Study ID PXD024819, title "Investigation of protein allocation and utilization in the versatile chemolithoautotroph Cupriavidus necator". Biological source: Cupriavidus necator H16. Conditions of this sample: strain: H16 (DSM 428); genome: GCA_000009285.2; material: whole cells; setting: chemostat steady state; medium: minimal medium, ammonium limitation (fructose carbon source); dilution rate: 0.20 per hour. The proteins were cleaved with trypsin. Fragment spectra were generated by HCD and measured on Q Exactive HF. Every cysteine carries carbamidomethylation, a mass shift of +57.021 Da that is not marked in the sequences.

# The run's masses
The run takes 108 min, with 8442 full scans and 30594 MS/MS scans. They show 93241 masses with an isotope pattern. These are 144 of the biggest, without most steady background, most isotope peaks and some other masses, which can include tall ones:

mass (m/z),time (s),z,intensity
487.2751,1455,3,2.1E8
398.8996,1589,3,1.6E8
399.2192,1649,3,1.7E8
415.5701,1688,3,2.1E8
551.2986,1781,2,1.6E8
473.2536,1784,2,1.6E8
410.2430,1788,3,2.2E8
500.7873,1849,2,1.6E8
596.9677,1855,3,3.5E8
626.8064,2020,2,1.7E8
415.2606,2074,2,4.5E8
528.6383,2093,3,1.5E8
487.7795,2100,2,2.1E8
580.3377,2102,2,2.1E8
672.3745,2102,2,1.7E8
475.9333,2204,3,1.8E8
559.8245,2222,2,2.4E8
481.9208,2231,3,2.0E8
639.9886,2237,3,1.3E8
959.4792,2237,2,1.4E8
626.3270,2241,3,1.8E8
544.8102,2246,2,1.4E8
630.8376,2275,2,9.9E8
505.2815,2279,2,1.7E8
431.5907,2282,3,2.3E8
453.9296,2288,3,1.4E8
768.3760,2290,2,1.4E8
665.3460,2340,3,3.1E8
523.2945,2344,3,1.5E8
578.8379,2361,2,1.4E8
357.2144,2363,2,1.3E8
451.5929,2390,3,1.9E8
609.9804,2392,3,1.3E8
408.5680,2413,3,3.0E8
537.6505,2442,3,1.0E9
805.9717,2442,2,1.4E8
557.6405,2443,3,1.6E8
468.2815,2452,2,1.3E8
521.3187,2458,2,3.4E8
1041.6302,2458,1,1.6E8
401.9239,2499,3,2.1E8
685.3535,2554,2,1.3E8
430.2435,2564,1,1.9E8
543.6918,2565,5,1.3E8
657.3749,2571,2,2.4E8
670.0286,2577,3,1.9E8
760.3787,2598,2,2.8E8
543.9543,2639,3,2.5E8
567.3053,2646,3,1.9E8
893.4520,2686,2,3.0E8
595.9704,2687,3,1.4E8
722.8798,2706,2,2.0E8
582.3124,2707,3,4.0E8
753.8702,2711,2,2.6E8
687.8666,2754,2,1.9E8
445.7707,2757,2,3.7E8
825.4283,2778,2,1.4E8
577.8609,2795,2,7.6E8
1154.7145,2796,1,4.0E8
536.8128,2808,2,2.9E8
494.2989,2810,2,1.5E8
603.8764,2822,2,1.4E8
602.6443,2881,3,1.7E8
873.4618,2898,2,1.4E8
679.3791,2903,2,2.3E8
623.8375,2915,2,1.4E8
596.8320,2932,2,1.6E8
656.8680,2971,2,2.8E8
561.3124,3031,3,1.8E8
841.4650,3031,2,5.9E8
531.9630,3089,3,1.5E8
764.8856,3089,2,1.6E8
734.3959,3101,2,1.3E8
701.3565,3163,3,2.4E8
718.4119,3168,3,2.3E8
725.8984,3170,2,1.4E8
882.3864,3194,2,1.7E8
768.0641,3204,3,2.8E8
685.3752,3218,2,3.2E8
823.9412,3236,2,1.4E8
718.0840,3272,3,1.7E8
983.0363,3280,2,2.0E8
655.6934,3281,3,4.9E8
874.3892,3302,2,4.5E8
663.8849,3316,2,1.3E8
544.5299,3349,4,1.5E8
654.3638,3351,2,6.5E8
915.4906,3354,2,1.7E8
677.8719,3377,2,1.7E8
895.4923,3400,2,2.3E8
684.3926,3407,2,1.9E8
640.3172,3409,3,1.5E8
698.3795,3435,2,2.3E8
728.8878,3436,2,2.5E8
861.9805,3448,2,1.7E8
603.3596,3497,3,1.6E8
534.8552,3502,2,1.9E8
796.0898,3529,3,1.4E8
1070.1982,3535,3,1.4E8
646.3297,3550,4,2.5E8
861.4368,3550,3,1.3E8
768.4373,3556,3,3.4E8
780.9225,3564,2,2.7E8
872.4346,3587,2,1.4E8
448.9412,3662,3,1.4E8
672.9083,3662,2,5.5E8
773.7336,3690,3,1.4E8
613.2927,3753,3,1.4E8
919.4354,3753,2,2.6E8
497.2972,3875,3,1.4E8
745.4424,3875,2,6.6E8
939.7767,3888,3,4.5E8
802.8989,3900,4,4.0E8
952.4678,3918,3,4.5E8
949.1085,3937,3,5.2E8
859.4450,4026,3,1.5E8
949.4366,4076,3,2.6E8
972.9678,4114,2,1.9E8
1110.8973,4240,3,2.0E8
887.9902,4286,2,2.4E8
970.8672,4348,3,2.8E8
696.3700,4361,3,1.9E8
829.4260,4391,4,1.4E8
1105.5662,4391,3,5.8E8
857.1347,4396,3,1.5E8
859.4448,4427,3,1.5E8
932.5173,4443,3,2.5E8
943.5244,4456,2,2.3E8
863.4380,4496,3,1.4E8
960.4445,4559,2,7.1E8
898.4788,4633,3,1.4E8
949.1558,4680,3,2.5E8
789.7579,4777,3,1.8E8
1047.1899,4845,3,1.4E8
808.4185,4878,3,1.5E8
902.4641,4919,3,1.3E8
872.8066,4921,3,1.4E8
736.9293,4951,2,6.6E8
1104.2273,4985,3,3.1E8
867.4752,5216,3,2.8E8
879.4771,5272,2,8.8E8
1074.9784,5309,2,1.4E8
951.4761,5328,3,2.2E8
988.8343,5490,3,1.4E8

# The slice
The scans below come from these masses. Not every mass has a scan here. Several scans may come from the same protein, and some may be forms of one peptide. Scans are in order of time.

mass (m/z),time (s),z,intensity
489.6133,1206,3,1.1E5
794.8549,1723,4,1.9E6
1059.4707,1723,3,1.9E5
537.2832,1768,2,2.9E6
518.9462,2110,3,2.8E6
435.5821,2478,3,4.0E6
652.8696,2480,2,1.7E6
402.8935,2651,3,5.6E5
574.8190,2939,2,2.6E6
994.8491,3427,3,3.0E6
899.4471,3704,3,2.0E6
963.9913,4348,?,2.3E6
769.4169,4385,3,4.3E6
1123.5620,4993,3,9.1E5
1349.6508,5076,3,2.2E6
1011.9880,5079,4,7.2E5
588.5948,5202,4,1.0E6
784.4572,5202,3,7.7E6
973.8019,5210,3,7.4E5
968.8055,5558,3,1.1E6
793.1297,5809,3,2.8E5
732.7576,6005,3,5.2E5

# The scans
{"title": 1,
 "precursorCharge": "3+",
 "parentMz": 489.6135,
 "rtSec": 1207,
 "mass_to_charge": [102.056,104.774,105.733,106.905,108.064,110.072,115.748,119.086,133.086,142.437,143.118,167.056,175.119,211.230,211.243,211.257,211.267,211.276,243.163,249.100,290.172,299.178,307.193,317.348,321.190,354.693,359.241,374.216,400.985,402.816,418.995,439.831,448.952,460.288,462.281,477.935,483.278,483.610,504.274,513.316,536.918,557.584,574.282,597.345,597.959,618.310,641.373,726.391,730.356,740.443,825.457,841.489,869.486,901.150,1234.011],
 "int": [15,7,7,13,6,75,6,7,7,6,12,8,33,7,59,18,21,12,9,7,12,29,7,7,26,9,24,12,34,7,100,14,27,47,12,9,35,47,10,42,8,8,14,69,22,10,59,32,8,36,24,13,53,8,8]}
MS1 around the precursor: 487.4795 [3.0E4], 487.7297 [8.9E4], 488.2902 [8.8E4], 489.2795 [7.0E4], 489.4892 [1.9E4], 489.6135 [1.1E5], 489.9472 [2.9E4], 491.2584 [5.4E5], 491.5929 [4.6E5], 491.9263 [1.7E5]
Marked peaks: 102.056 [Imm-E]; 110.072 [Imm-H]; 175.119 [y1]; 290.172 [y5-H2O++]; 299.178 [y5++]; 321.190 [b6++]; 354.693 [y6-H2O++]; 359.241 [y3]; 460.288 [y4]; 483.278 [p-H2O+++]; 483.610 [p-NH3+++]; 513.316 [b5]; 597.345 [y5]; 641.373 [b6]; 726.391 [y6]; 740.443 [b7]; 825.457 [y7]; 841.489 [a8]; 869.486 [b8]
Proposed peptide: LRGSVQVEHTLAR as its M+1 isotope
Certainty: 0.99
Source protein: Isocitrate lyase (iclB, Q0K9J7)

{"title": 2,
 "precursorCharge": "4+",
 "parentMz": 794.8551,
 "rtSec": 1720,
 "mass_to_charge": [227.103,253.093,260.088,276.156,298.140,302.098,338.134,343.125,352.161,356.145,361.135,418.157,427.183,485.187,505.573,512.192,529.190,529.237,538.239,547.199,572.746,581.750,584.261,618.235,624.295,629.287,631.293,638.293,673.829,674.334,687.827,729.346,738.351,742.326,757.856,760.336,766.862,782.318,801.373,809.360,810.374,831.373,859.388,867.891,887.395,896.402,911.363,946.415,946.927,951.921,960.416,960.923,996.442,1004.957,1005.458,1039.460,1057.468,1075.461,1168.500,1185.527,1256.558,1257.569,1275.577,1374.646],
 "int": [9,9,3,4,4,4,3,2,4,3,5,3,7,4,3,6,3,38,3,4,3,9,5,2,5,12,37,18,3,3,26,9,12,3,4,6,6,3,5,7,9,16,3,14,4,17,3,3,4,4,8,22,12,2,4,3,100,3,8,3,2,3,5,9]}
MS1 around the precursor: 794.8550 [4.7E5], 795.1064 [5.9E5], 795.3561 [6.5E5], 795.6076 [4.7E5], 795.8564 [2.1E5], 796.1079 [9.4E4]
Marked peaks: 227.103 [int(PE)]; 253.093 [b2]; 260.088 [int(GSD)]; 276.156 [y2]; 298.140 [int(PEA)]; 302.098 [int(DGE)]; 338.134 [int(EPE-H2O)]; 352.161 [b3]; 356.145 [int(EPE)]; 361.135 [int(TGSD)]; 427.183 [int(PEAE)]; 485.187 [int(EPEE)]; 512.192 [b4]; 529.237 [y9++]; 538.239 [b9++]; 572.746 [b10-H2O++]; 581.750 [b10++]; 584.261 [y10-H2O++]; 629.287 [b11-H2O++]; 631.293 [y5]; 638.293 [b11++]; 687.827 [b12++]; 729.346 [b13-H2O++]; 738.351 [b13++]; 742.326 [y6-H2O]; 757.856 [b14-H2O++]; 760.336 [y6]; 766.862 [b14++]; 801.373 [b15-H2O++]; 809.360 [b7]; 810.374 [b15++]; 831.373 [y7]; 867.891 [b16++]; 887.395 [b17-H2O++]; 896.402 [b17++]; 946.415 [b8]; 951.921 [b18-H2O++]; 960.416 [y8]; 960.923 [b18++]; 996.442 [b19++]; 1039.460 [y9-H2O]; 1057.468 [y9]; 1075.461 [b9]; 1168.500 [y10-NH3]; 1185.527 [y10]; 1256.558 [y11]; 1257.569 [b11-H2O]; 1275.577 [b11]; 1374.646 [b12]
Proposed peptide: HDVCPTVHESLVTGSDGEAQPEAEPEEEK
Certainty: 0.99
Source protein: Large ribosomal RNA subunit accumulation protein YceD (H16_A2572, Q0K8L6)

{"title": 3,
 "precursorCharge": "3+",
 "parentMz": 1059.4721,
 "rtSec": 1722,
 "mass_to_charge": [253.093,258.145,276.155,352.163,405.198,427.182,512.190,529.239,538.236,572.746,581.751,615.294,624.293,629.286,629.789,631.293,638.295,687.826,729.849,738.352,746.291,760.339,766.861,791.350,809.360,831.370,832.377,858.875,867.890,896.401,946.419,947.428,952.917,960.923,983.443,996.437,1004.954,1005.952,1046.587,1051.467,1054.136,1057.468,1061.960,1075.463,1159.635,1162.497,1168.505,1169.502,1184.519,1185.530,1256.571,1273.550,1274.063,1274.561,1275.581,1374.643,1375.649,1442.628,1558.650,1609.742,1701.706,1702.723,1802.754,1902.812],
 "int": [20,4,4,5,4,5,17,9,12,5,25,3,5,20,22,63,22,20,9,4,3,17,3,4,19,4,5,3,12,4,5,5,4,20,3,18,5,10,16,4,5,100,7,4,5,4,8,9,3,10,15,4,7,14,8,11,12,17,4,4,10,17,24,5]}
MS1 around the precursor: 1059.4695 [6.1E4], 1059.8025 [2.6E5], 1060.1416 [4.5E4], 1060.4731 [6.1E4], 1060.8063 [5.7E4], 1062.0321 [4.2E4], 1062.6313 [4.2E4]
Same neutral mass as scan 2, in a different charge state and at about the same time. The peaks in common include scan 2's y2, y5, y6, y7, y9, y9++, y10 and y11.
Marked peaks: 253.093 [b2]; 258.145 [y2-H2O]; 276.155 [y2]; 352.163 [b3]; 405.198 [y3]; 427.182 [int(PEAE)]; 512.190 [b4]; 529.239 [y9++]; 538.236 [b9++]; 572.746 [b10-H2O++]; 581.751 [b10++]; 629.286 [b11-H2O++]; 629.789 [b11-H2O++ M+1]; 631.293 [y5]; 638.295 [b11++]; 687.826 [b12++]; 738.352 [b13++]; 760.339 [y6]; 766.861 [b14++]; 791.350 [b7-H2O]; 809.360 [b7]; 831.370 [y7]; 867.890 [b16++]; 896.401 [b17++]; 946.419 [b8]; 947.428 [b8 M+1]; 960.923 [b18++]; 996.437 [b19++]; 1051.467 [y20++]; 1057.468 [y9]; 1075.463 [b9]; 1162.497 [b10]; 1168.505 [y10-NH3]; 1169.502 [y10-NH3 M+1]; 1184.519 [y22++]; 1185.530 [y10]; 1256.571 [y11]; 1273.550 [b24++]; 1275.581 [b11]; 1374.643 [b12]; 1375.649 [b12 M+1]; 1442.628 [y13]; 1701.706 [y16]; 1702.723 [y16 M+1]; 1802.754 [y17]; 1902.812 [b18-H2O]
Proposed peptide: HDVCPTVHESLVTGSDGEAQPEAEPEEEK
Certainty: 0.99
Source protein: Large ribosomal RNA subunit accumulation protein YceD (H16_A2572, Q0K8L6)

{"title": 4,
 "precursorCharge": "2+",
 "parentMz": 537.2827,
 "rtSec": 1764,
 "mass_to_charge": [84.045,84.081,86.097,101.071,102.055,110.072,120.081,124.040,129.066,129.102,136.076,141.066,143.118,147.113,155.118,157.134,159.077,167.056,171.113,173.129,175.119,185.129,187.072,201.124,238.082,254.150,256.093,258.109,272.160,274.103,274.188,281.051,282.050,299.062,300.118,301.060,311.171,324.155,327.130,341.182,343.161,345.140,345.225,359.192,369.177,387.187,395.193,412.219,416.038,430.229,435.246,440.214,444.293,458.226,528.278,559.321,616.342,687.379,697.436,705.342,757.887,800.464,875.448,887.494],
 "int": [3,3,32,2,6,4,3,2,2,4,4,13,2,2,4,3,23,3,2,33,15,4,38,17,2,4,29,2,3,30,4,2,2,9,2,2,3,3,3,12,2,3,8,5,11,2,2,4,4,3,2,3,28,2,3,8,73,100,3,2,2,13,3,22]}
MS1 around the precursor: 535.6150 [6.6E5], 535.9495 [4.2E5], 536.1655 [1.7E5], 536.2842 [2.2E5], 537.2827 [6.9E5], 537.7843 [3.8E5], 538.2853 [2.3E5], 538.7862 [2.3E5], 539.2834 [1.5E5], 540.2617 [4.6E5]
Marked peaks: 84.045 [Imm-E-H2O]; 86.097 [Imm-L/I]; 101.071 [int(AG-CO)]; 102.055 [Imm-E]; 129.066 [int(AG)]; 143.118 [int(VA-CO)]; 157.134 [int(LA-CO)]; 159.077 [a2]; 171.113 [int(VA)]; 173.129 [int(SL-CO)]; 175.119 [y1]; 185.129 [int(LA)]; 187.072 [b2]; 201.124 [int(SL)]; 254.150 [int(SLA-H2O)]; 256.093 [b3-H2O]; 272.160 [int(SLA)]; 274.103 [b3]; 274.188 [y2]; 343.161 [int(AGDV)]; 345.225 [y3]; 359.192 [a4]; 369.177 [b4-H2O]; 387.187 [b4]; 430.229 [a5]; 435.246 [y9-H2O++]; 440.214 [b5-H2O]; 444.293 [y4]; 458.226 [b5]; 528.278 [p-H2O++]; 559.321 [y5]; 616.342 [y6]; 687.379 [y7]; 800.464 [y8]; 887.494 [y9]
Proposed peptide: GESLAGDVAVR
Certainty: 0.99
Source protein: Large ribosomal RNA subunit accumulation protein YceD (H16_A2572, Q0K8L6)

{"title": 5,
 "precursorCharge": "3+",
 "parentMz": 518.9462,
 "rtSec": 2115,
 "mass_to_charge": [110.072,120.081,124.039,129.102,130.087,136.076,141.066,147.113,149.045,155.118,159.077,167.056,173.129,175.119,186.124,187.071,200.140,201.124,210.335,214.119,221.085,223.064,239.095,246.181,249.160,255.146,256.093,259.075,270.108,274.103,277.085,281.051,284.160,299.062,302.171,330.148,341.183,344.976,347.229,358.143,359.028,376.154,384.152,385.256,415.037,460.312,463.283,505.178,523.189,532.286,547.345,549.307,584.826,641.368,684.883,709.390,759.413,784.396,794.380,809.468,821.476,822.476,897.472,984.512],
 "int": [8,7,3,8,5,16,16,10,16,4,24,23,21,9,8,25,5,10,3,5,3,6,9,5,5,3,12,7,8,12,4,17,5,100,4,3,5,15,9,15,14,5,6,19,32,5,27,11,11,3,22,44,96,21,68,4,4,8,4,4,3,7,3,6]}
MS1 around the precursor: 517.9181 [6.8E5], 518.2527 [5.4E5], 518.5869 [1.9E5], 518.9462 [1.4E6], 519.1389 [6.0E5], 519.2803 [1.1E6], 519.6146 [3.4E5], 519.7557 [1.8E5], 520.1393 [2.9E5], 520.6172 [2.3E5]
Against scan 4, the neutral mass is about 481.27 Da heavier. Shared peaks include that scan's b2, b3 and y1.
Marked peaks: 159.077 [a2]; 173.129 [int(SL-CO)]; 175.119 [y1]; 187.071 [b2]; 201.124 [int(SL)]; 255.146 [y2-NH3]; 256.093 [b3-H2O]; 274.103 [b3]; 385.256 [y3]; 463.283 [y8++]; 549.307 [y10++]; 584.826 [y11++]; 641.368 [y12++]; 684.883 [y13++]; 809.468 [y7-NH3]
Proposed peptide: GESLAGDVAVRDLPR
Certainty: 0.99
Source protein: Large ribosomal RNA subunit accumulation protein YceD (H16_A2572, Q0K8L6)

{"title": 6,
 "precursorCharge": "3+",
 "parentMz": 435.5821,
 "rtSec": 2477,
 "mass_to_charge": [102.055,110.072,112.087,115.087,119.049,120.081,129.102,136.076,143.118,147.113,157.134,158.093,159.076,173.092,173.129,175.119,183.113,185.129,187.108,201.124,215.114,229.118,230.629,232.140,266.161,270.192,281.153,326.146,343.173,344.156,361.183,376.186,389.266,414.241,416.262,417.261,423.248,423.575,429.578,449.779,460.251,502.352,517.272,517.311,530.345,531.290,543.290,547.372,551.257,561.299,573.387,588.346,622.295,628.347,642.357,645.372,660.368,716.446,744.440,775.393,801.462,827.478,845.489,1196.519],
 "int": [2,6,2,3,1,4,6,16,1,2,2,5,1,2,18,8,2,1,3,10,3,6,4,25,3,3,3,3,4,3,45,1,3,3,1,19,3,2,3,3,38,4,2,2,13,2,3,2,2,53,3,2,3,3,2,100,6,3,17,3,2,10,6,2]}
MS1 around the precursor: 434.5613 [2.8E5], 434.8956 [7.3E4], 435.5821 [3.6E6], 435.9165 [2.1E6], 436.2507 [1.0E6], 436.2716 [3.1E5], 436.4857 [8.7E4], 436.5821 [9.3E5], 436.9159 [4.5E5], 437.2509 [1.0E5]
Marked peaks: 102.055 [Imm-E]; 112.087 [Imm-R-NH3]; 120.081 [Imm-F]; 158.093 [y1-NH3]; 173.129 [int(VT-CO)]; 175.119 [y1]; 183.113 [int(VT-H2O)]; 201.124 [int(VT)]; 215.114 [y2-NH3]; 229.118 [int(LD)]; 230.629 [y4++]; 232.140 [y2]; 270.192 [b2]; 281.153 [y5++]; 343.173 [y3-H2O]; 344.156 [y3-NH3]; 361.183 [y3]; 376.186 [int(FLD)]; 389.266 [a3]; 414.241 [b7-H2O++]; 417.261 [b3]; 423.248 [b7++]; 429.578 [p-H2O+++]; 460.251 [y4]; 502.352 [a4]; 530.345 [b4]; 543.290 [y5-H2O]; 561.299 [y5]; 628.347 [b5-NH3]; 642.357 [y6-H2O]; 645.372 [b5]; 660.368 [y6]; 716.446 [a6]; 744.440 [b6]; 775.393 [y7]; 827.478 [b7-H2O]; 845.489 [b7]
Proposed peptide: RLFLDVTVEGR
Certainty: 0.99
Source protein: Large ribosomal RNA subunit accumulation protein YceD (H16_A2572, Q0K8L6)

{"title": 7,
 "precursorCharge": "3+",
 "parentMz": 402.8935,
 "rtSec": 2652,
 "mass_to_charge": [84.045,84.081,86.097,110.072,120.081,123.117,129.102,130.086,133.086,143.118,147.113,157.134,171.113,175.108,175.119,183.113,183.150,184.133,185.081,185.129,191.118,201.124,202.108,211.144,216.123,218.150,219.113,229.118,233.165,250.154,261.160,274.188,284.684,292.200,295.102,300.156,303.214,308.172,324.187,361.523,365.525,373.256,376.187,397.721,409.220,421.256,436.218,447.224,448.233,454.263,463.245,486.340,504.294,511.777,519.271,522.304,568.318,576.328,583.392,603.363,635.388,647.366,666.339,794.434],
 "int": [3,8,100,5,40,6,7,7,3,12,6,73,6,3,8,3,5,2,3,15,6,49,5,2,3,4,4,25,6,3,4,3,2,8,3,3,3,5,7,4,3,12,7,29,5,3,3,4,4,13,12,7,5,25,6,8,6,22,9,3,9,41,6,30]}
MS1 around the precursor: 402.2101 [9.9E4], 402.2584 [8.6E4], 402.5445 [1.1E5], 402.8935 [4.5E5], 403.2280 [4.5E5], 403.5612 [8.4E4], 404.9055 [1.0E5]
Marked peaks: 84.081 [Imm-K-NH3]; 86.097 [Imm-L/I]; 120.081 [Imm-F]; 129.102 [y1-H2O]; 130.086 [y1-NH3]; 147.113 [y1]; 157.134 [a2]; 185.129 [b2]; 191.118 [int(FA-CO)]; 201.124 [int(LD-CO)]; 219.113 [int(FA)]; 229.118 [int(LD)]; 233.165 [int(LF-CO)]; 261.160 [int(LF)]; 300.156 [b3]; 303.214 [y2]; 324.187 [y5++]; 376.187 [int(DLF)]; 397.721 [y6++]; 447.224 [int(DLFA)]; 454.263 [y7++]; 463.245 [y3]; 511.777 [y8++]; 568.318 [y9++]; 576.328 [y4]; 647.366 [y5]; 794.434 [y6]
Proposed peptide: ALDLFALCRK
Certainty: 0.99
Source protein: Large ribosomal RNA subunit accumulation protein YceD (H16_A2572, Q0K8L6)

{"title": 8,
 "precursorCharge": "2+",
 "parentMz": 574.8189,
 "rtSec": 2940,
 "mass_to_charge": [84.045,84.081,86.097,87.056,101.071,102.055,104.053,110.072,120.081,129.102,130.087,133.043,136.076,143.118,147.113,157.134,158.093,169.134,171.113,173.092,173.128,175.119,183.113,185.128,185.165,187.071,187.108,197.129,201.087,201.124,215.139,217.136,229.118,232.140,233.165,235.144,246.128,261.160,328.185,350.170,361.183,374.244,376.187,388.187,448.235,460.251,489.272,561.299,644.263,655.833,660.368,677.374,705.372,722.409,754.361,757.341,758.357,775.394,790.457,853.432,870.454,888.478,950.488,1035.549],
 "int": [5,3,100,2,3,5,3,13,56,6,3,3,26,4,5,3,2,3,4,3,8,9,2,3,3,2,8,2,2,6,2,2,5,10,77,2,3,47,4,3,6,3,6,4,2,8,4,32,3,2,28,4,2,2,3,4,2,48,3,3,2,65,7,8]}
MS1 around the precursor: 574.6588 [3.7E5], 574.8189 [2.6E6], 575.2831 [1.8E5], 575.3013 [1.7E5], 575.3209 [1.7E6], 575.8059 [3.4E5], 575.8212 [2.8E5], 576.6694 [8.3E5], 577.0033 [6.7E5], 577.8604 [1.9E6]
Relative to scan 6, this peptide measures about 156.10 Da lighter. Shared peaks include that scan's y1, y2, y3, y4, y5, y6 and y7. Shifted by that mass: that scan's b3 to 261.160 (b2 here), b4 to 374.244 (b3 here), b5 to 489.272 (b4 here).
Marked peaks: 84.045 [Imm-E-H2O]; 86.097 [Imm-L/I]; 102.055 [Imm-E]; 120.081 [Imm-F]; 158.093 [y1-NH3]; 173.128 [int(VT-CO)]; 175.119 [y1]; 183.113 [int(VT-H2O)]; 187.071 [int(EG)]; 201.124 [int(VT)]; 229.118 [int(LD)]; 232.140 [y2]; 233.165 [a2]; 261.160 [b2]; 328.185 [int(LDV)]; 361.183 [y3]; 374.244 [b3]; 376.187 [int(FLD)]; 460.251 [y4]; 489.272 [b4]; 561.299 [y5]; 660.368 [y6]; 775.394 [y7]; 888.478 [y8]; 1035.549 [y9]
Proposed peptide: LFLDVTVEGR
Certainty: 0.99
Source protein: Large ribosomal RNA subunit accumulation protein YceD (H16_A2572, Q0K8L6)

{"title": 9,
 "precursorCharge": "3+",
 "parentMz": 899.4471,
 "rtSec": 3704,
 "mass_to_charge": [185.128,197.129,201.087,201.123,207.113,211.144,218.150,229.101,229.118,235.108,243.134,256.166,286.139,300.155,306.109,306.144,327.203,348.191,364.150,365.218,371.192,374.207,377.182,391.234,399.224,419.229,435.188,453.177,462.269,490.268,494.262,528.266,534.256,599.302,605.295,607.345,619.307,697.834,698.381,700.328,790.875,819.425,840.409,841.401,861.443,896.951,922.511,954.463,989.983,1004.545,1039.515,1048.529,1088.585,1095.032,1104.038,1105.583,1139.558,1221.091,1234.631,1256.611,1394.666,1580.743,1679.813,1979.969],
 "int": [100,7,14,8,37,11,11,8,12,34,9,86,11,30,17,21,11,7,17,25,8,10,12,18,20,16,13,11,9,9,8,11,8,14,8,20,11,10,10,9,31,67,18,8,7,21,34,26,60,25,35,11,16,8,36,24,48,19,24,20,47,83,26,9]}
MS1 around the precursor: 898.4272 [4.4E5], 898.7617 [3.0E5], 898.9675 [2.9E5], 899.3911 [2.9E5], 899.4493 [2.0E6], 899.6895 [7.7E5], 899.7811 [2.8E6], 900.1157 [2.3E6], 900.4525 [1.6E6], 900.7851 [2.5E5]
Marked peaks: 185.128 [b2]; 201.087 [int(AE)]; 201.123 [y2-NH3]; 207.113 [int(AY-CO)]; 218.150 [y2]; 229.118 [int(EV)]; 235.108 [int(AY)]; 243.134 [int(LE)]; 256.166 [b3]; 286.139 [int(VAD)]; 300.155 [int(AEV)]; 306.144 [int(AYA)]; 348.191 [y3-NH3]; 364.150 [int(YAE)]; 365.218 [y3]; 371.192 [int(AEVA)]; 391.234 [a4]; 399.224 [int(VADL)]; 419.229 [b4]; 435.188 [int(AYAE)]; 462.269 [a5]; 490.268 [b5]; 494.262 [y4]; 607.345 [y5]; 619.307 [b6]; 697.834 [y12++]; 790.875 [y13++]; 819.425 [y7]; 840.409 [y14++]; 896.951 [y15++]; 954.463 [y16++]; 989.983 [y17++]; 1004.545 [y9]; 1039.515 [y18++]; 1095.032 [y19-H2O++]; 1104.038 [y19++]; 1105.583 [y10]; 1139.558 [y20++]; 1221.091 [y21++]; 1234.631 [y11]; 1256.611 [y22++]; 1394.666 [y12]; 1580.743 [y13]; 1679.813 [y14]
Proposed peptide: ALAYAEVADLVWCETGKPDLEFAK
Certainty: 0.99
Source protein: Isocitrate lyase (iclB, Q0K9J7)

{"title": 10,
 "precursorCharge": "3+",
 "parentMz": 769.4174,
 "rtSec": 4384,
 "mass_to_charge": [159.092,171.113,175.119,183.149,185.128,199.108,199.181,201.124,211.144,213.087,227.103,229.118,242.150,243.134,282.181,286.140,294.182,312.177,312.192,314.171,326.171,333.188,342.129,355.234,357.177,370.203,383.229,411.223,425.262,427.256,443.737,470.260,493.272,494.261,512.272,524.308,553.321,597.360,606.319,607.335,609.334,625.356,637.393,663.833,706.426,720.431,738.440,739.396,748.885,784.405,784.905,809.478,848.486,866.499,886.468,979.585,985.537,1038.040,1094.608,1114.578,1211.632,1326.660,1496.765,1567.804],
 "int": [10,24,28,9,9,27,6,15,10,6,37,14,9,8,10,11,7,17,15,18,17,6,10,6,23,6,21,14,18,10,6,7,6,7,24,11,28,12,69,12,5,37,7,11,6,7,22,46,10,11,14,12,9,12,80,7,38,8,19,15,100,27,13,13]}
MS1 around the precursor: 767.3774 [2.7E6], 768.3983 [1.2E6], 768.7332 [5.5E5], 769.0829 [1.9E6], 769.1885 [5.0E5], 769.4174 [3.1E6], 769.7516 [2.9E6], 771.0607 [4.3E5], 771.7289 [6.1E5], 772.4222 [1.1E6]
Marked peaks: 159.092 [Imm-W]; 171.113 [a2]; 175.119 [y1]; 183.149 [int(PL-CO)]; 185.128 [int(LA)]; 199.108 [b2]; 201.124 [int(LD-CO)]; 211.144 [int(PL)]; 213.087 [int(DP)]; 227.103 [int(PE)]; 229.118 [int(LD)]; 242.150 [int(QI)]; 243.134 [int(EL)]; 282.181 [int(PLA)]; 286.140 [int(GLD)]; 294.182 [b3-H2O]; 312.177 [y2]; 312.192 [b3]; 314.171 [int(LAE)]; 326.171 [int(LDP)]; 342.129 [int(DPE)]; 355.234 [a4]; 357.177 [int(AGLD)]; 370.203 [y5++]; 383.229 [b4]; 411.223 [int(PLAE)]; 425.262 [y3]; 427.256 [int(LAEL)]; 443.737 [y6++]; 493.272 [y7++]; 494.261 [b5-H2O]; 512.272 [b5]; 524.308 [int(PLAEL)]; 553.321 [y4]; 597.360 [a6]; 606.319 [y9++]; 625.356 [b6]; 637.393 [int(PLAELI)]; 663.833 [y10++]; 720.431 [b7-H2O]; 738.440 [b7]; 739.396 [y5]; 748.885 [y12++]; 784.405 [y13++]; 784.905 [y13++ M+1]; 809.478 [b8]; 848.486 [b9-H2O]; 866.499 [b9]; 886.468 [y6]; 979.585 [b10]; 985.537 [y7]; 1094.608 [b11]; 1114.578 [y8]; 1211.632 [y9]; 1326.660 [y10]; 1496.765 [y12]; 1567.804 [y13]
Proposed peptide: TPLAELIAGLDPEVFWQIHR as its M+1 isotope
Certainty: 0.95
Source protein: Response regulator containing a LytTR DNA-binding domain (H16_A3389, Q0K6B3)

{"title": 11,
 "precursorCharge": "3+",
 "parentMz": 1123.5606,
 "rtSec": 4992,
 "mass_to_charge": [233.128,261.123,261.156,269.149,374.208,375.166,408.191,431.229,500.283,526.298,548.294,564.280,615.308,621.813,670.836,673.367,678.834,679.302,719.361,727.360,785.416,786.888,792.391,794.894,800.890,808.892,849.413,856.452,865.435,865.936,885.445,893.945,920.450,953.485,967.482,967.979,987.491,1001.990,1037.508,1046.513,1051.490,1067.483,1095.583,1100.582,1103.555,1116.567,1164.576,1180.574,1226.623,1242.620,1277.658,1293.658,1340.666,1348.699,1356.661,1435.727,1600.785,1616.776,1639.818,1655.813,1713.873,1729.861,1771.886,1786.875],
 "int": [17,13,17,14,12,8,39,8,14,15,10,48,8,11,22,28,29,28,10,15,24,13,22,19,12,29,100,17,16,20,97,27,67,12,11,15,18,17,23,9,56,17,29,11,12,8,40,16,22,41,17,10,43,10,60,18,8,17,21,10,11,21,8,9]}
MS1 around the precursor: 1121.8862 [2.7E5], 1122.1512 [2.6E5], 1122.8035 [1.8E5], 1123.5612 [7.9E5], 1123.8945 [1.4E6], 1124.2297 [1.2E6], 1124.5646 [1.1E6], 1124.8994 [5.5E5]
Marked peaks: 1242.620 [y23++]; 1348.699 [y25++]; 1356.661 [b14]
Proposed peptide: TGWLSGALVPESGTEDVGALHAM(ox)LAQRFADPR
Certainty: 0.35
Source protein: DUF1853 family protein (DDK22_04990, A0A367PNR1), if the peptide is right

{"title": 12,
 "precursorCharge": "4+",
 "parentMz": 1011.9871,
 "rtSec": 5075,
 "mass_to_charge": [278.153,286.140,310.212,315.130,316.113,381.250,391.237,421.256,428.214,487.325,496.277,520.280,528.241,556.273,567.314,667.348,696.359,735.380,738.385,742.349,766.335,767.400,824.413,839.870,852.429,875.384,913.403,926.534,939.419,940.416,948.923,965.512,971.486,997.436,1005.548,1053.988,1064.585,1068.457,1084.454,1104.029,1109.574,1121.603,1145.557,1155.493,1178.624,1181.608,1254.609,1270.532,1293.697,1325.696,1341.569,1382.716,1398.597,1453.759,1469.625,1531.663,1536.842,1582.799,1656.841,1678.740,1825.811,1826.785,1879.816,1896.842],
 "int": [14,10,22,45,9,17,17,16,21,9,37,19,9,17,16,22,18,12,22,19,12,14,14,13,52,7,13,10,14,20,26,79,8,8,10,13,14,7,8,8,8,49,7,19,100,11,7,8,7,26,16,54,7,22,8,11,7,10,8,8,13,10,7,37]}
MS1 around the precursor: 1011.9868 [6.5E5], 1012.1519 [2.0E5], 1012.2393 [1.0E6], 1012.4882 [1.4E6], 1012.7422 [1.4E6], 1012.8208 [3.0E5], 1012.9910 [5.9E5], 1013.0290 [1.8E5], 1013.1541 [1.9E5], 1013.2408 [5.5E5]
Marked peaks: 278.153 [y2]; 286.140 [int(VAD)]; 310.212 [int(PIV)]; 315.130 [b3]; 316.113 [int(DAE)]; 381.250 [int(APIV)]; 391.237 [y3]; 428.214 [b4]; 496.277 [int(PIVAD)]; 520.280 [y4]; 556.273 [b5]; 567.314 [int(PIVADA)]; 667.348 [y5]; 738.385 [y6]; 742.349 [b6]; 766.335 [b14++]; 839.870 [b15++]; 852.429 [y7]; 913.403 [b16++]; 940.416 [b8-H2O]; 948.923 [b17++]; 965.512 [y8]; 1053.988 [b19++]; 1064.585 [y9]; 1121.603 [y10]; 1178.624 [y11]; 1325.696 [y12]; 1382.716 [y13]; 1453.759 [y14]; 1531.663 [b14]; 1582.799 [y15]; 1678.740 [b15]; 1825.811 [b16]; 1879.816 [b17-NH3]; 1896.842 [b17]
Proposed peptide: ADQIQWSEGKGDTDFFAPIVADAEAGFGGVLNAFELMK
Certainty: 0.99
Source protein: Isocitrate lyase (iclB, Q0K9J7)

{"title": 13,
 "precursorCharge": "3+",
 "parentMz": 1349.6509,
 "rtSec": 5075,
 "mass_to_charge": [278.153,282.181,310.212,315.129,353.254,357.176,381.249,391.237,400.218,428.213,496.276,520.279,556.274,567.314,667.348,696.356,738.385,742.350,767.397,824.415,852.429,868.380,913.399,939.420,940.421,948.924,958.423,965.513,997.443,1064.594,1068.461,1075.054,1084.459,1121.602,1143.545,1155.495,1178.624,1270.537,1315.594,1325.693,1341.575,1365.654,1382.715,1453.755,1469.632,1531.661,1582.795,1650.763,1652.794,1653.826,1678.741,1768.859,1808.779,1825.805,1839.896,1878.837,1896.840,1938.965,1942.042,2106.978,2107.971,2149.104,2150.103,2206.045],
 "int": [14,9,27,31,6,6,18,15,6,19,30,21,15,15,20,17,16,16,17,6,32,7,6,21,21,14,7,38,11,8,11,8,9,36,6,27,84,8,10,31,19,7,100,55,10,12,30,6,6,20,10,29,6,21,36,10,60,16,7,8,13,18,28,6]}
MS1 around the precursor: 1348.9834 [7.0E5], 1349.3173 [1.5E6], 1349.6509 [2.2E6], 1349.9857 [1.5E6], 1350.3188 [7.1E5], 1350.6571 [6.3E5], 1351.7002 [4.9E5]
Marked peaks: 278.153 [y2]; 282.181 [int(API)]; 310.212 [int(PIV)]; 315.129 [b3]; 357.176 [int(DQI)]; 381.249 [int(APIV)]; 391.237 [y3]; 400.218 [a4]; 428.213 [b4]; 496.276 [int(PIVAD)]; 520.279 [y4]; 556.274 [b5]; 567.314 [int(PIVADA)]; 667.348 [y5]; 738.385 [y6]; 742.350 [b6]; 852.429 [y7]; 913.399 [b16++]; 940.421 [b8-H2O]; 948.924 [b17++]; 958.423 [b8]; 965.513 [y8]; 997.443 [b18++]; 1075.054 [y21++]; 1121.602 [y10]; 1143.545 [b10]; 1178.624 [y11]; 1315.594 [b12]; 1325.693 [y12]; 1382.715 [y13]; 1453.755 [y14]; 1531.661 [b14]; 1582.795 [y15]; 1653.826 [y16]; 1678.741 [b15]; 1768.859 [y17]; 1808.779 [b16-NH3]; 1825.805 [b16]; 1839.896 [y18]; 1878.837 [b17-H2O]; 1896.840 [b17]; 1938.965 [y19]; 2106.978 [b19]; 2107.971 [b19 M+1]; 2149.104 [y21]; 2150.103 [y21 M+1]; 2206.045 [b20]
Proposed peptide: ADQIQWSEGKGDTDFFAPIVADAEAGFGGVLNAFELMK as its M+2 isotope
Certainty: 0.99
Source protein: Isocitrate lyase (iclB, Q0K9J7)

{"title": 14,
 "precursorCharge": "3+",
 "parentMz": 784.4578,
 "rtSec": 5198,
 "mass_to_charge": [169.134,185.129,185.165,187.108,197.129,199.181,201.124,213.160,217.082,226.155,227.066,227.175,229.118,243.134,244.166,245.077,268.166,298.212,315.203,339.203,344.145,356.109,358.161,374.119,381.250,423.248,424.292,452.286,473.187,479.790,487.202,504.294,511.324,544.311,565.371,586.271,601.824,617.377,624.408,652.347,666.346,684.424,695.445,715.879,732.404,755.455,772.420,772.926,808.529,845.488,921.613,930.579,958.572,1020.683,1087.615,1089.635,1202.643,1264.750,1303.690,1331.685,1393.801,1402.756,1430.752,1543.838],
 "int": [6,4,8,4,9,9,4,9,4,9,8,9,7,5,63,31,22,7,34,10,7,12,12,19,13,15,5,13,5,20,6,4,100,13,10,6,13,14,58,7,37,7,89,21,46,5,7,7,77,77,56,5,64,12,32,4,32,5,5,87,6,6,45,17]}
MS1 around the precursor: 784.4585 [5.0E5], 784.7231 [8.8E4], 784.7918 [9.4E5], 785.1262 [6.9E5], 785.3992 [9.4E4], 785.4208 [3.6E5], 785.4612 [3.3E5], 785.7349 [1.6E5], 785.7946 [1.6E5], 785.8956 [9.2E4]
Marked peaks: 169.134 [int(PV-CO)]; 185.129 [int(LA)]; 185.165 [int(VL-CO)]; 197.129 [int(PV)]; 199.181 [int(LL-CO)]; 201.124 [int(SL)]; 213.160 [int(VL)]; 217.082 [int(ED-CO)]; 226.155 [y2-H2O]; 227.066 [int(ED-H2O)]; 227.175 [int(LL)]; 229.118 [int(LD)]; 243.134 [int(IE)]; 244.166 [y2]; 245.077 [int(ED)]; 268.166 [int(PVA)]; 298.212 [int(LLA)]; 315.203 [y3]; 344.145 [int(DEV)]; 356.109 [int(EDE-H2O)]; 358.161 [int(IED)]; 374.119 [int(EDE)]; 381.250 [int(ALPV)]; 423.248 [b7++]; 473.187 [int(EDEV)]; 479.790 [b8++]; 487.202 [int(IEDE)]; 504.294 [b4]; 511.324 [y5]; 544.311 [b9++]; 601.824 [b10++]; 617.377 [b5]; 624.408 [y6]; 666.346 [b11++]; 695.445 [y7]; 715.879 [b12++]; 732.404 [b6]; 772.420 [b13++]; 772.926 [b13++ M+1]; 808.529 [y8]; 845.488 [b7]; 921.613 [y9]; 930.579 [a8]; 958.572 [b8]; 1020.683 [y10]; 1087.615 [b9]; 1202.643 [b10]; 1264.750 [y12]; 1303.690 [a11]; 1331.685 [b11]; 1393.801 [y13]; 1402.756 [a12]; 1430.752 [b12]; 1543.838 [b13]
Proposed peptide: RFSLLDLIEDEVLLALPVAPK
Certainty: 0.99
Source protein: Large ribosomal RNA subunit accumulation protein YceD (H16_A2572, Q0K8L6)

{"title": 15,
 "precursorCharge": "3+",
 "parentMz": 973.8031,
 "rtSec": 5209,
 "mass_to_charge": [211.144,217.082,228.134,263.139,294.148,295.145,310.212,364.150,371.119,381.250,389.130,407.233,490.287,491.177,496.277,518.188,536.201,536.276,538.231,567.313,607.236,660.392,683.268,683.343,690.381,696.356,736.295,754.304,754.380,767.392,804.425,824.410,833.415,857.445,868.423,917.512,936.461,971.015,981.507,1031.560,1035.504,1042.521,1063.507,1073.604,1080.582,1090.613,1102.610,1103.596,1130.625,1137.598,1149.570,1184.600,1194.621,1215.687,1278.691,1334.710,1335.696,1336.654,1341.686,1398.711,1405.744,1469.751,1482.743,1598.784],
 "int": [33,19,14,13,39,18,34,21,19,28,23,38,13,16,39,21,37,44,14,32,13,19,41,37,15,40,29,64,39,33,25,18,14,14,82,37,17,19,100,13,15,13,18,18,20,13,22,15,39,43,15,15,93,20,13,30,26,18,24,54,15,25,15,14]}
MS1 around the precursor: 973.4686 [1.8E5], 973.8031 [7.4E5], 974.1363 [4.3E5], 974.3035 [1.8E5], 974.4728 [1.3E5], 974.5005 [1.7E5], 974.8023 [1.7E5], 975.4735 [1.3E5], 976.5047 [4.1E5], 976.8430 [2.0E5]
Marked peaks: 211.144 [int(PI)]; 217.082 [int(DT)]; 228.134 [int(LN)]; 294.148 [y2]; 295.145 [int(FF)]; 310.212 [int(PIV)]; 364.150 [int(TDF)]; 371.119 [b4-H2O]; 381.250 [int(APIV)]; 389.130 [b4]; 407.233 [y3]; 496.277 [int(PIVAD)]; 518.188 [b5-H2O]; 536.201 [b5]; 536.276 [y4]; 567.313 [int(PIVADA)]; 683.268 [b6]; 683.343 [y5]; 690.381 [y6-CH4SO]; 736.295 [b7-H2O]; 754.304 [b7]; 754.380 [y6]; 804.425 [y7-CH4SO]; 868.423 [y7]; 917.512 [y8-CH4SO]; 981.507 [y8]; 1063.507 [b10]; 1073.604 [y10-CH4SO]; 1080.582 [y9]; 1130.625 [y11-CH4SO]; 1137.598 [y10]; 1194.621 [y11]; 1334.710 [y13-CH4SO]; 1341.686 [y12]; 1398.711 [y13]; 1405.744 [y14-CH4SO]; 1469.751 [y14]; 1598.784 [y15]
Proposed peptide: GDTDFFAPIVADAEAGFGGVLNAFELM(ox)K as its M+1 isotope
Certainty: 0.99
Source protein: Isocitrate lyase (iclB, Q0K9J7)

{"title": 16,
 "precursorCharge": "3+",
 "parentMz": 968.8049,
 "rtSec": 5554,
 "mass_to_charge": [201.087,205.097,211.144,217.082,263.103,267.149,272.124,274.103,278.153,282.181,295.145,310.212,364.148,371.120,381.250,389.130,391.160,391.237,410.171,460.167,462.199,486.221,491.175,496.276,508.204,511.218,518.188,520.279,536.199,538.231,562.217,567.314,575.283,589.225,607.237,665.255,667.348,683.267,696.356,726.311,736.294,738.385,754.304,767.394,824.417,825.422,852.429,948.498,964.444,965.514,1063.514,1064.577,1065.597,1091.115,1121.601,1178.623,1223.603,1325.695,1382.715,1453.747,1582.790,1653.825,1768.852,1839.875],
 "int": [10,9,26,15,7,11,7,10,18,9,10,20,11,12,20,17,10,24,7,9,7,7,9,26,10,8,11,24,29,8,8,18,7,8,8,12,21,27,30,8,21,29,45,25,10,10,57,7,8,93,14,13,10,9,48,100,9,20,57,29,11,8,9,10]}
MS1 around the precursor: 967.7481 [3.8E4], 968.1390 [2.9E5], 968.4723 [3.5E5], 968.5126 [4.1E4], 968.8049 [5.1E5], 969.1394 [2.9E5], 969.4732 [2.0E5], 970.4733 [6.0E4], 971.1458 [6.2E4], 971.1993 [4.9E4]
Marked peaks: 201.087 [int(AE)]; 205.097 [int(GF)]; 211.144 [int(PI)]; 217.082 [int(DT)]; 263.103 [int(DF)]; 267.149 [int(FF-CO)]; 272.124 [int(AEA)]; 274.103 [b3]; 278.153 [y2]; 282.181 [int(API)]; 295.145 [int(FF)]; 310.212 [int(PIV)]; 364.148 [int(TDF)]; 371.120 [b4-H2O]; 381.250 [int(APIV)]; 389.130 [b4]; 391.237 [y3]; 410.171 [int(DFF)]; 462.199 [int(NAFE)]; 496.276 [int(PIVAD)]; 508.204 [a5]; 511.218 [int(TDFF)]; 518.188 [b5-H2O]; 520.279 [y4]; 536.199 [b5]; 567.314 [int(PIVADA)]; 665.255 [b6-H2O]; 667.348 [y5]; 683.267 [b6]; 726.311 [a7]; 736.294 [b7-H2O]; 738.385 [y6]; 754.304 [b7]; 852.429 [y7]; 964.444 [b9]; 965.514 [y8]; 1063.514 [b10]; 1064.577 [y9]; 1121.601 [y10]; 1178.623 [y11]; 1325.695 [y12]; 1382.715 [y13]; 1453.747 [y14]; 1582.790 [y15]; 1653.825 [y16]; 1768.852 [y17]
Proposed peptide: GDTDFFAPIVADAEAGFGGVLNAFELMK as its M+2 isotope
Certainty: 0.99
Source protein: Isocitrate lyase (iclB, Q0K9J7)

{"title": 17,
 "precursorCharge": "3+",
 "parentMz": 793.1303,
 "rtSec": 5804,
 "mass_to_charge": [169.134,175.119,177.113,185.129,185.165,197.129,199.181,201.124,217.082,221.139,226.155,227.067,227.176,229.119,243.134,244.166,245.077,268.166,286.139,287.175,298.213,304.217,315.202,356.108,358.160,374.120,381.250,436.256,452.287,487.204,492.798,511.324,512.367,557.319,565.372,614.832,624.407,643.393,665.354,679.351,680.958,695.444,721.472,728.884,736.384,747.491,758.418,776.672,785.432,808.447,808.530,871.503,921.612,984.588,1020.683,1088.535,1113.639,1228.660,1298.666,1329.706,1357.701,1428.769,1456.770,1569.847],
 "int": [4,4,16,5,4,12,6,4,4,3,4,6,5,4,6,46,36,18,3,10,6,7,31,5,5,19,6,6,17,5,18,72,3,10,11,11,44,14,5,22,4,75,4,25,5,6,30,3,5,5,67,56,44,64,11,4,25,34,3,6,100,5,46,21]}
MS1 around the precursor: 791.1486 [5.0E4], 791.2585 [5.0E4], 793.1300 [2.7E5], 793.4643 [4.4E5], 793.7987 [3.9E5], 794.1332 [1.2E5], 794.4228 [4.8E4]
Marked peaks: nothing assigned
Proposed peptide: unknown

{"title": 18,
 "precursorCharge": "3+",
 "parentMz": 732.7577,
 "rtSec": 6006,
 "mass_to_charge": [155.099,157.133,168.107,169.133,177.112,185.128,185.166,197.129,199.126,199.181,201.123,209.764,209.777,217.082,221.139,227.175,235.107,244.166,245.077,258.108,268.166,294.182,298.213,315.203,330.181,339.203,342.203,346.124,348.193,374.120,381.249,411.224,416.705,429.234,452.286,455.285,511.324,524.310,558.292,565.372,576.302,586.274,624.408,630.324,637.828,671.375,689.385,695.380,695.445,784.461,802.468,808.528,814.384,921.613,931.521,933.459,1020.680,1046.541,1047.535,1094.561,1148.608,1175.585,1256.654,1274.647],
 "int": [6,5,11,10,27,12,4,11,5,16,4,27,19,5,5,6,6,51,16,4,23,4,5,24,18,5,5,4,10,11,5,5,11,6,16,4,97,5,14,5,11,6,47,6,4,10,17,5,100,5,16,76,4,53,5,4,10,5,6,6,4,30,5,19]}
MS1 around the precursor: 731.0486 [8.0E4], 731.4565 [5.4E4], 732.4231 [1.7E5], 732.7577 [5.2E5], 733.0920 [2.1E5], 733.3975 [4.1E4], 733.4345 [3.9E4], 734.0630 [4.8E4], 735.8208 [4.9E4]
Marked peaks: 157.133 [int(LA-CO)]; 169.133 [int(PV-CO)]; 185.128 [int(LA)]; 197.129 [int(PV)]; 199.126 [y4-NH3++]; 199.181 [int(LL-CO)]; 201.123 [int(SL)]; 217.082 [int(ED-CO)]; 227.175 [int(LL)]; 235.107 [b2]; 244.166 [y2]; 245.077 [int(ED)]; 268.166 [int(PVA)]; 298.213 [int(LLA)]; 315.203 [y3]; 330.181 [b3-H2O]; 342.203 [int(LLD)]; 348.193 [b3]; 374.120 [int(EDE)]; 381.249 [int(ALPV)]; 429.234 [int(SLLD)]; 455.285 [int(LLDL)]; 511.324 [y5]; 558.292 [b5-H2O]; 576.302 [b5]; 624.408 [y6]; 671.375 [b6-H2O]; 689.385 [b6]; 695.445 [y7]; 784.461 [b7-H2O]; 802.468 [b7]; 808.528 [y8]; 921.613 [y9]; 931.521 [b8]; 1020.680 [y10]; 1046.541 [b9]; 1047.535 [b9 M+1]; 1175.585 [b10]; 1274.647 [b11]
Proposed peptide: FSLLDLIEDEVLLALPVAPK as its M+1 isotope
Certainty: 0.99
Source protein: Large ribosomal RNA subunit accumulation protein YceD (H16_A2572, Q0K8L6)

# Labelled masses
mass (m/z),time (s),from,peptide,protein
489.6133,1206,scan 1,LRGSVQVEHTLAR as its M+1 isotope,iclB
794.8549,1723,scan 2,HDVCPTVHESLVTGSDGEAQPEAEPEEEK,Large ribosomal RNA subunit accumulation protein YceD (Q0K8L6)
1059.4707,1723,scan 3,HDVCPTVHESLVTGSDGEAQPEAEPEEEK,Large ribosomal RNA subunit accumulation protein YceD (Q0K8L6)
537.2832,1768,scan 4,GESLAGDVAVR,Large ribosomal RNA subunit accumulation protein YceD (Q0K8L6)
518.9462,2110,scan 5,GESLAGDVAVRDLPR,Large ribosomal RNA subunit accumulation protein YceD (Q0K8L6)
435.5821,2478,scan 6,RLFLDVTVEGR,Large ribosomal RNA subunit accumulation protein YceD (Q0K8L6)
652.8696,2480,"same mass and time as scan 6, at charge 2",RLFLDVTVEGR,Large ribosomal RNA subunit accumulation protein YceD (Q0K8L6)
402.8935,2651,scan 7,ALDLFALCRK,Large ribosomal RNA subunit accumulation protein YceD (Q0K8L6)
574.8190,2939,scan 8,LFLDVTVEGR,Large ribosomal RNA subunit accumulation protein YceD (Q0K8L6)
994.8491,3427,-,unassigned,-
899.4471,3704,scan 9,ALAYAEVADLVWCETGKPDLEFAK,iclB
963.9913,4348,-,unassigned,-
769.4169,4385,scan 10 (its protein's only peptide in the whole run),TPLAELIAGLDPEVFWQIHR as its M+1 isotope,Response regulator containing a LytTR DNA-binding domain (Q0K6B3) (rests on one peptide)
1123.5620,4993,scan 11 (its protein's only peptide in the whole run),TGWLSGALVPESGTEDVGALHAM(ox)LAQRFADPR (only a guess),"DUF1853 family protein (A0A367PNR1), if the peptide is right (rests on one peptide)"
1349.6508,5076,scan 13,ADQIQWSEGKGDTDFFAPIVADAEAGFGGVLNAFELMK as its M+2 isotope,iclB
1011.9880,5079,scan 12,ADQIQWSEGKGDTDFFAPIVADAEAGFGGVLNAFELMK,iclB
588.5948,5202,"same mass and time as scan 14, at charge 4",RFSLLDLIEDEVLLALPVAPK,Large ribosomal RNA subunit accumulation protein YceD (Q0K8L6)
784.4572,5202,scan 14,RFSLLDLIEDEVLLALPVAPK,Large ribosomal RNA subunit accumulation protein YceD (Q0K8L6)
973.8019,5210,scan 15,GDTDFFAPIVADAEAGFGGVLNAFELM(ox)K as its M+1 isotope,iclB
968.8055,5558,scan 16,GDTDFFAPIVADAEAGFGGVLNAFELMK as its M+2 isotope,iclB
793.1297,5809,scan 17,unassigned,-
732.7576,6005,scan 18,FSLLDLIEDEVLLALPVAPK as its M+1 isotope,Large ribosomal RNA subunit accumulation protein YceD (Q0K8L6)

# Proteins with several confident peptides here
- Scans 1, 9, 12, 13, 15 and 16: 4 peptides of Isocitrate lyase (iclB, Q0K9J7). These scans cover residues 35-47, 128-165 and 268-291 of its 431 residues.
- Scans 2, 3, 4, 5, 6, 7, 8, 14 and 18: 8 peptides of Large ribosomal RNA subunit accumulation protein YceD (H16_A2572, Q0K8L6). These scans cover residues 9-33, 73-83 and 132-181 of its 196 residues.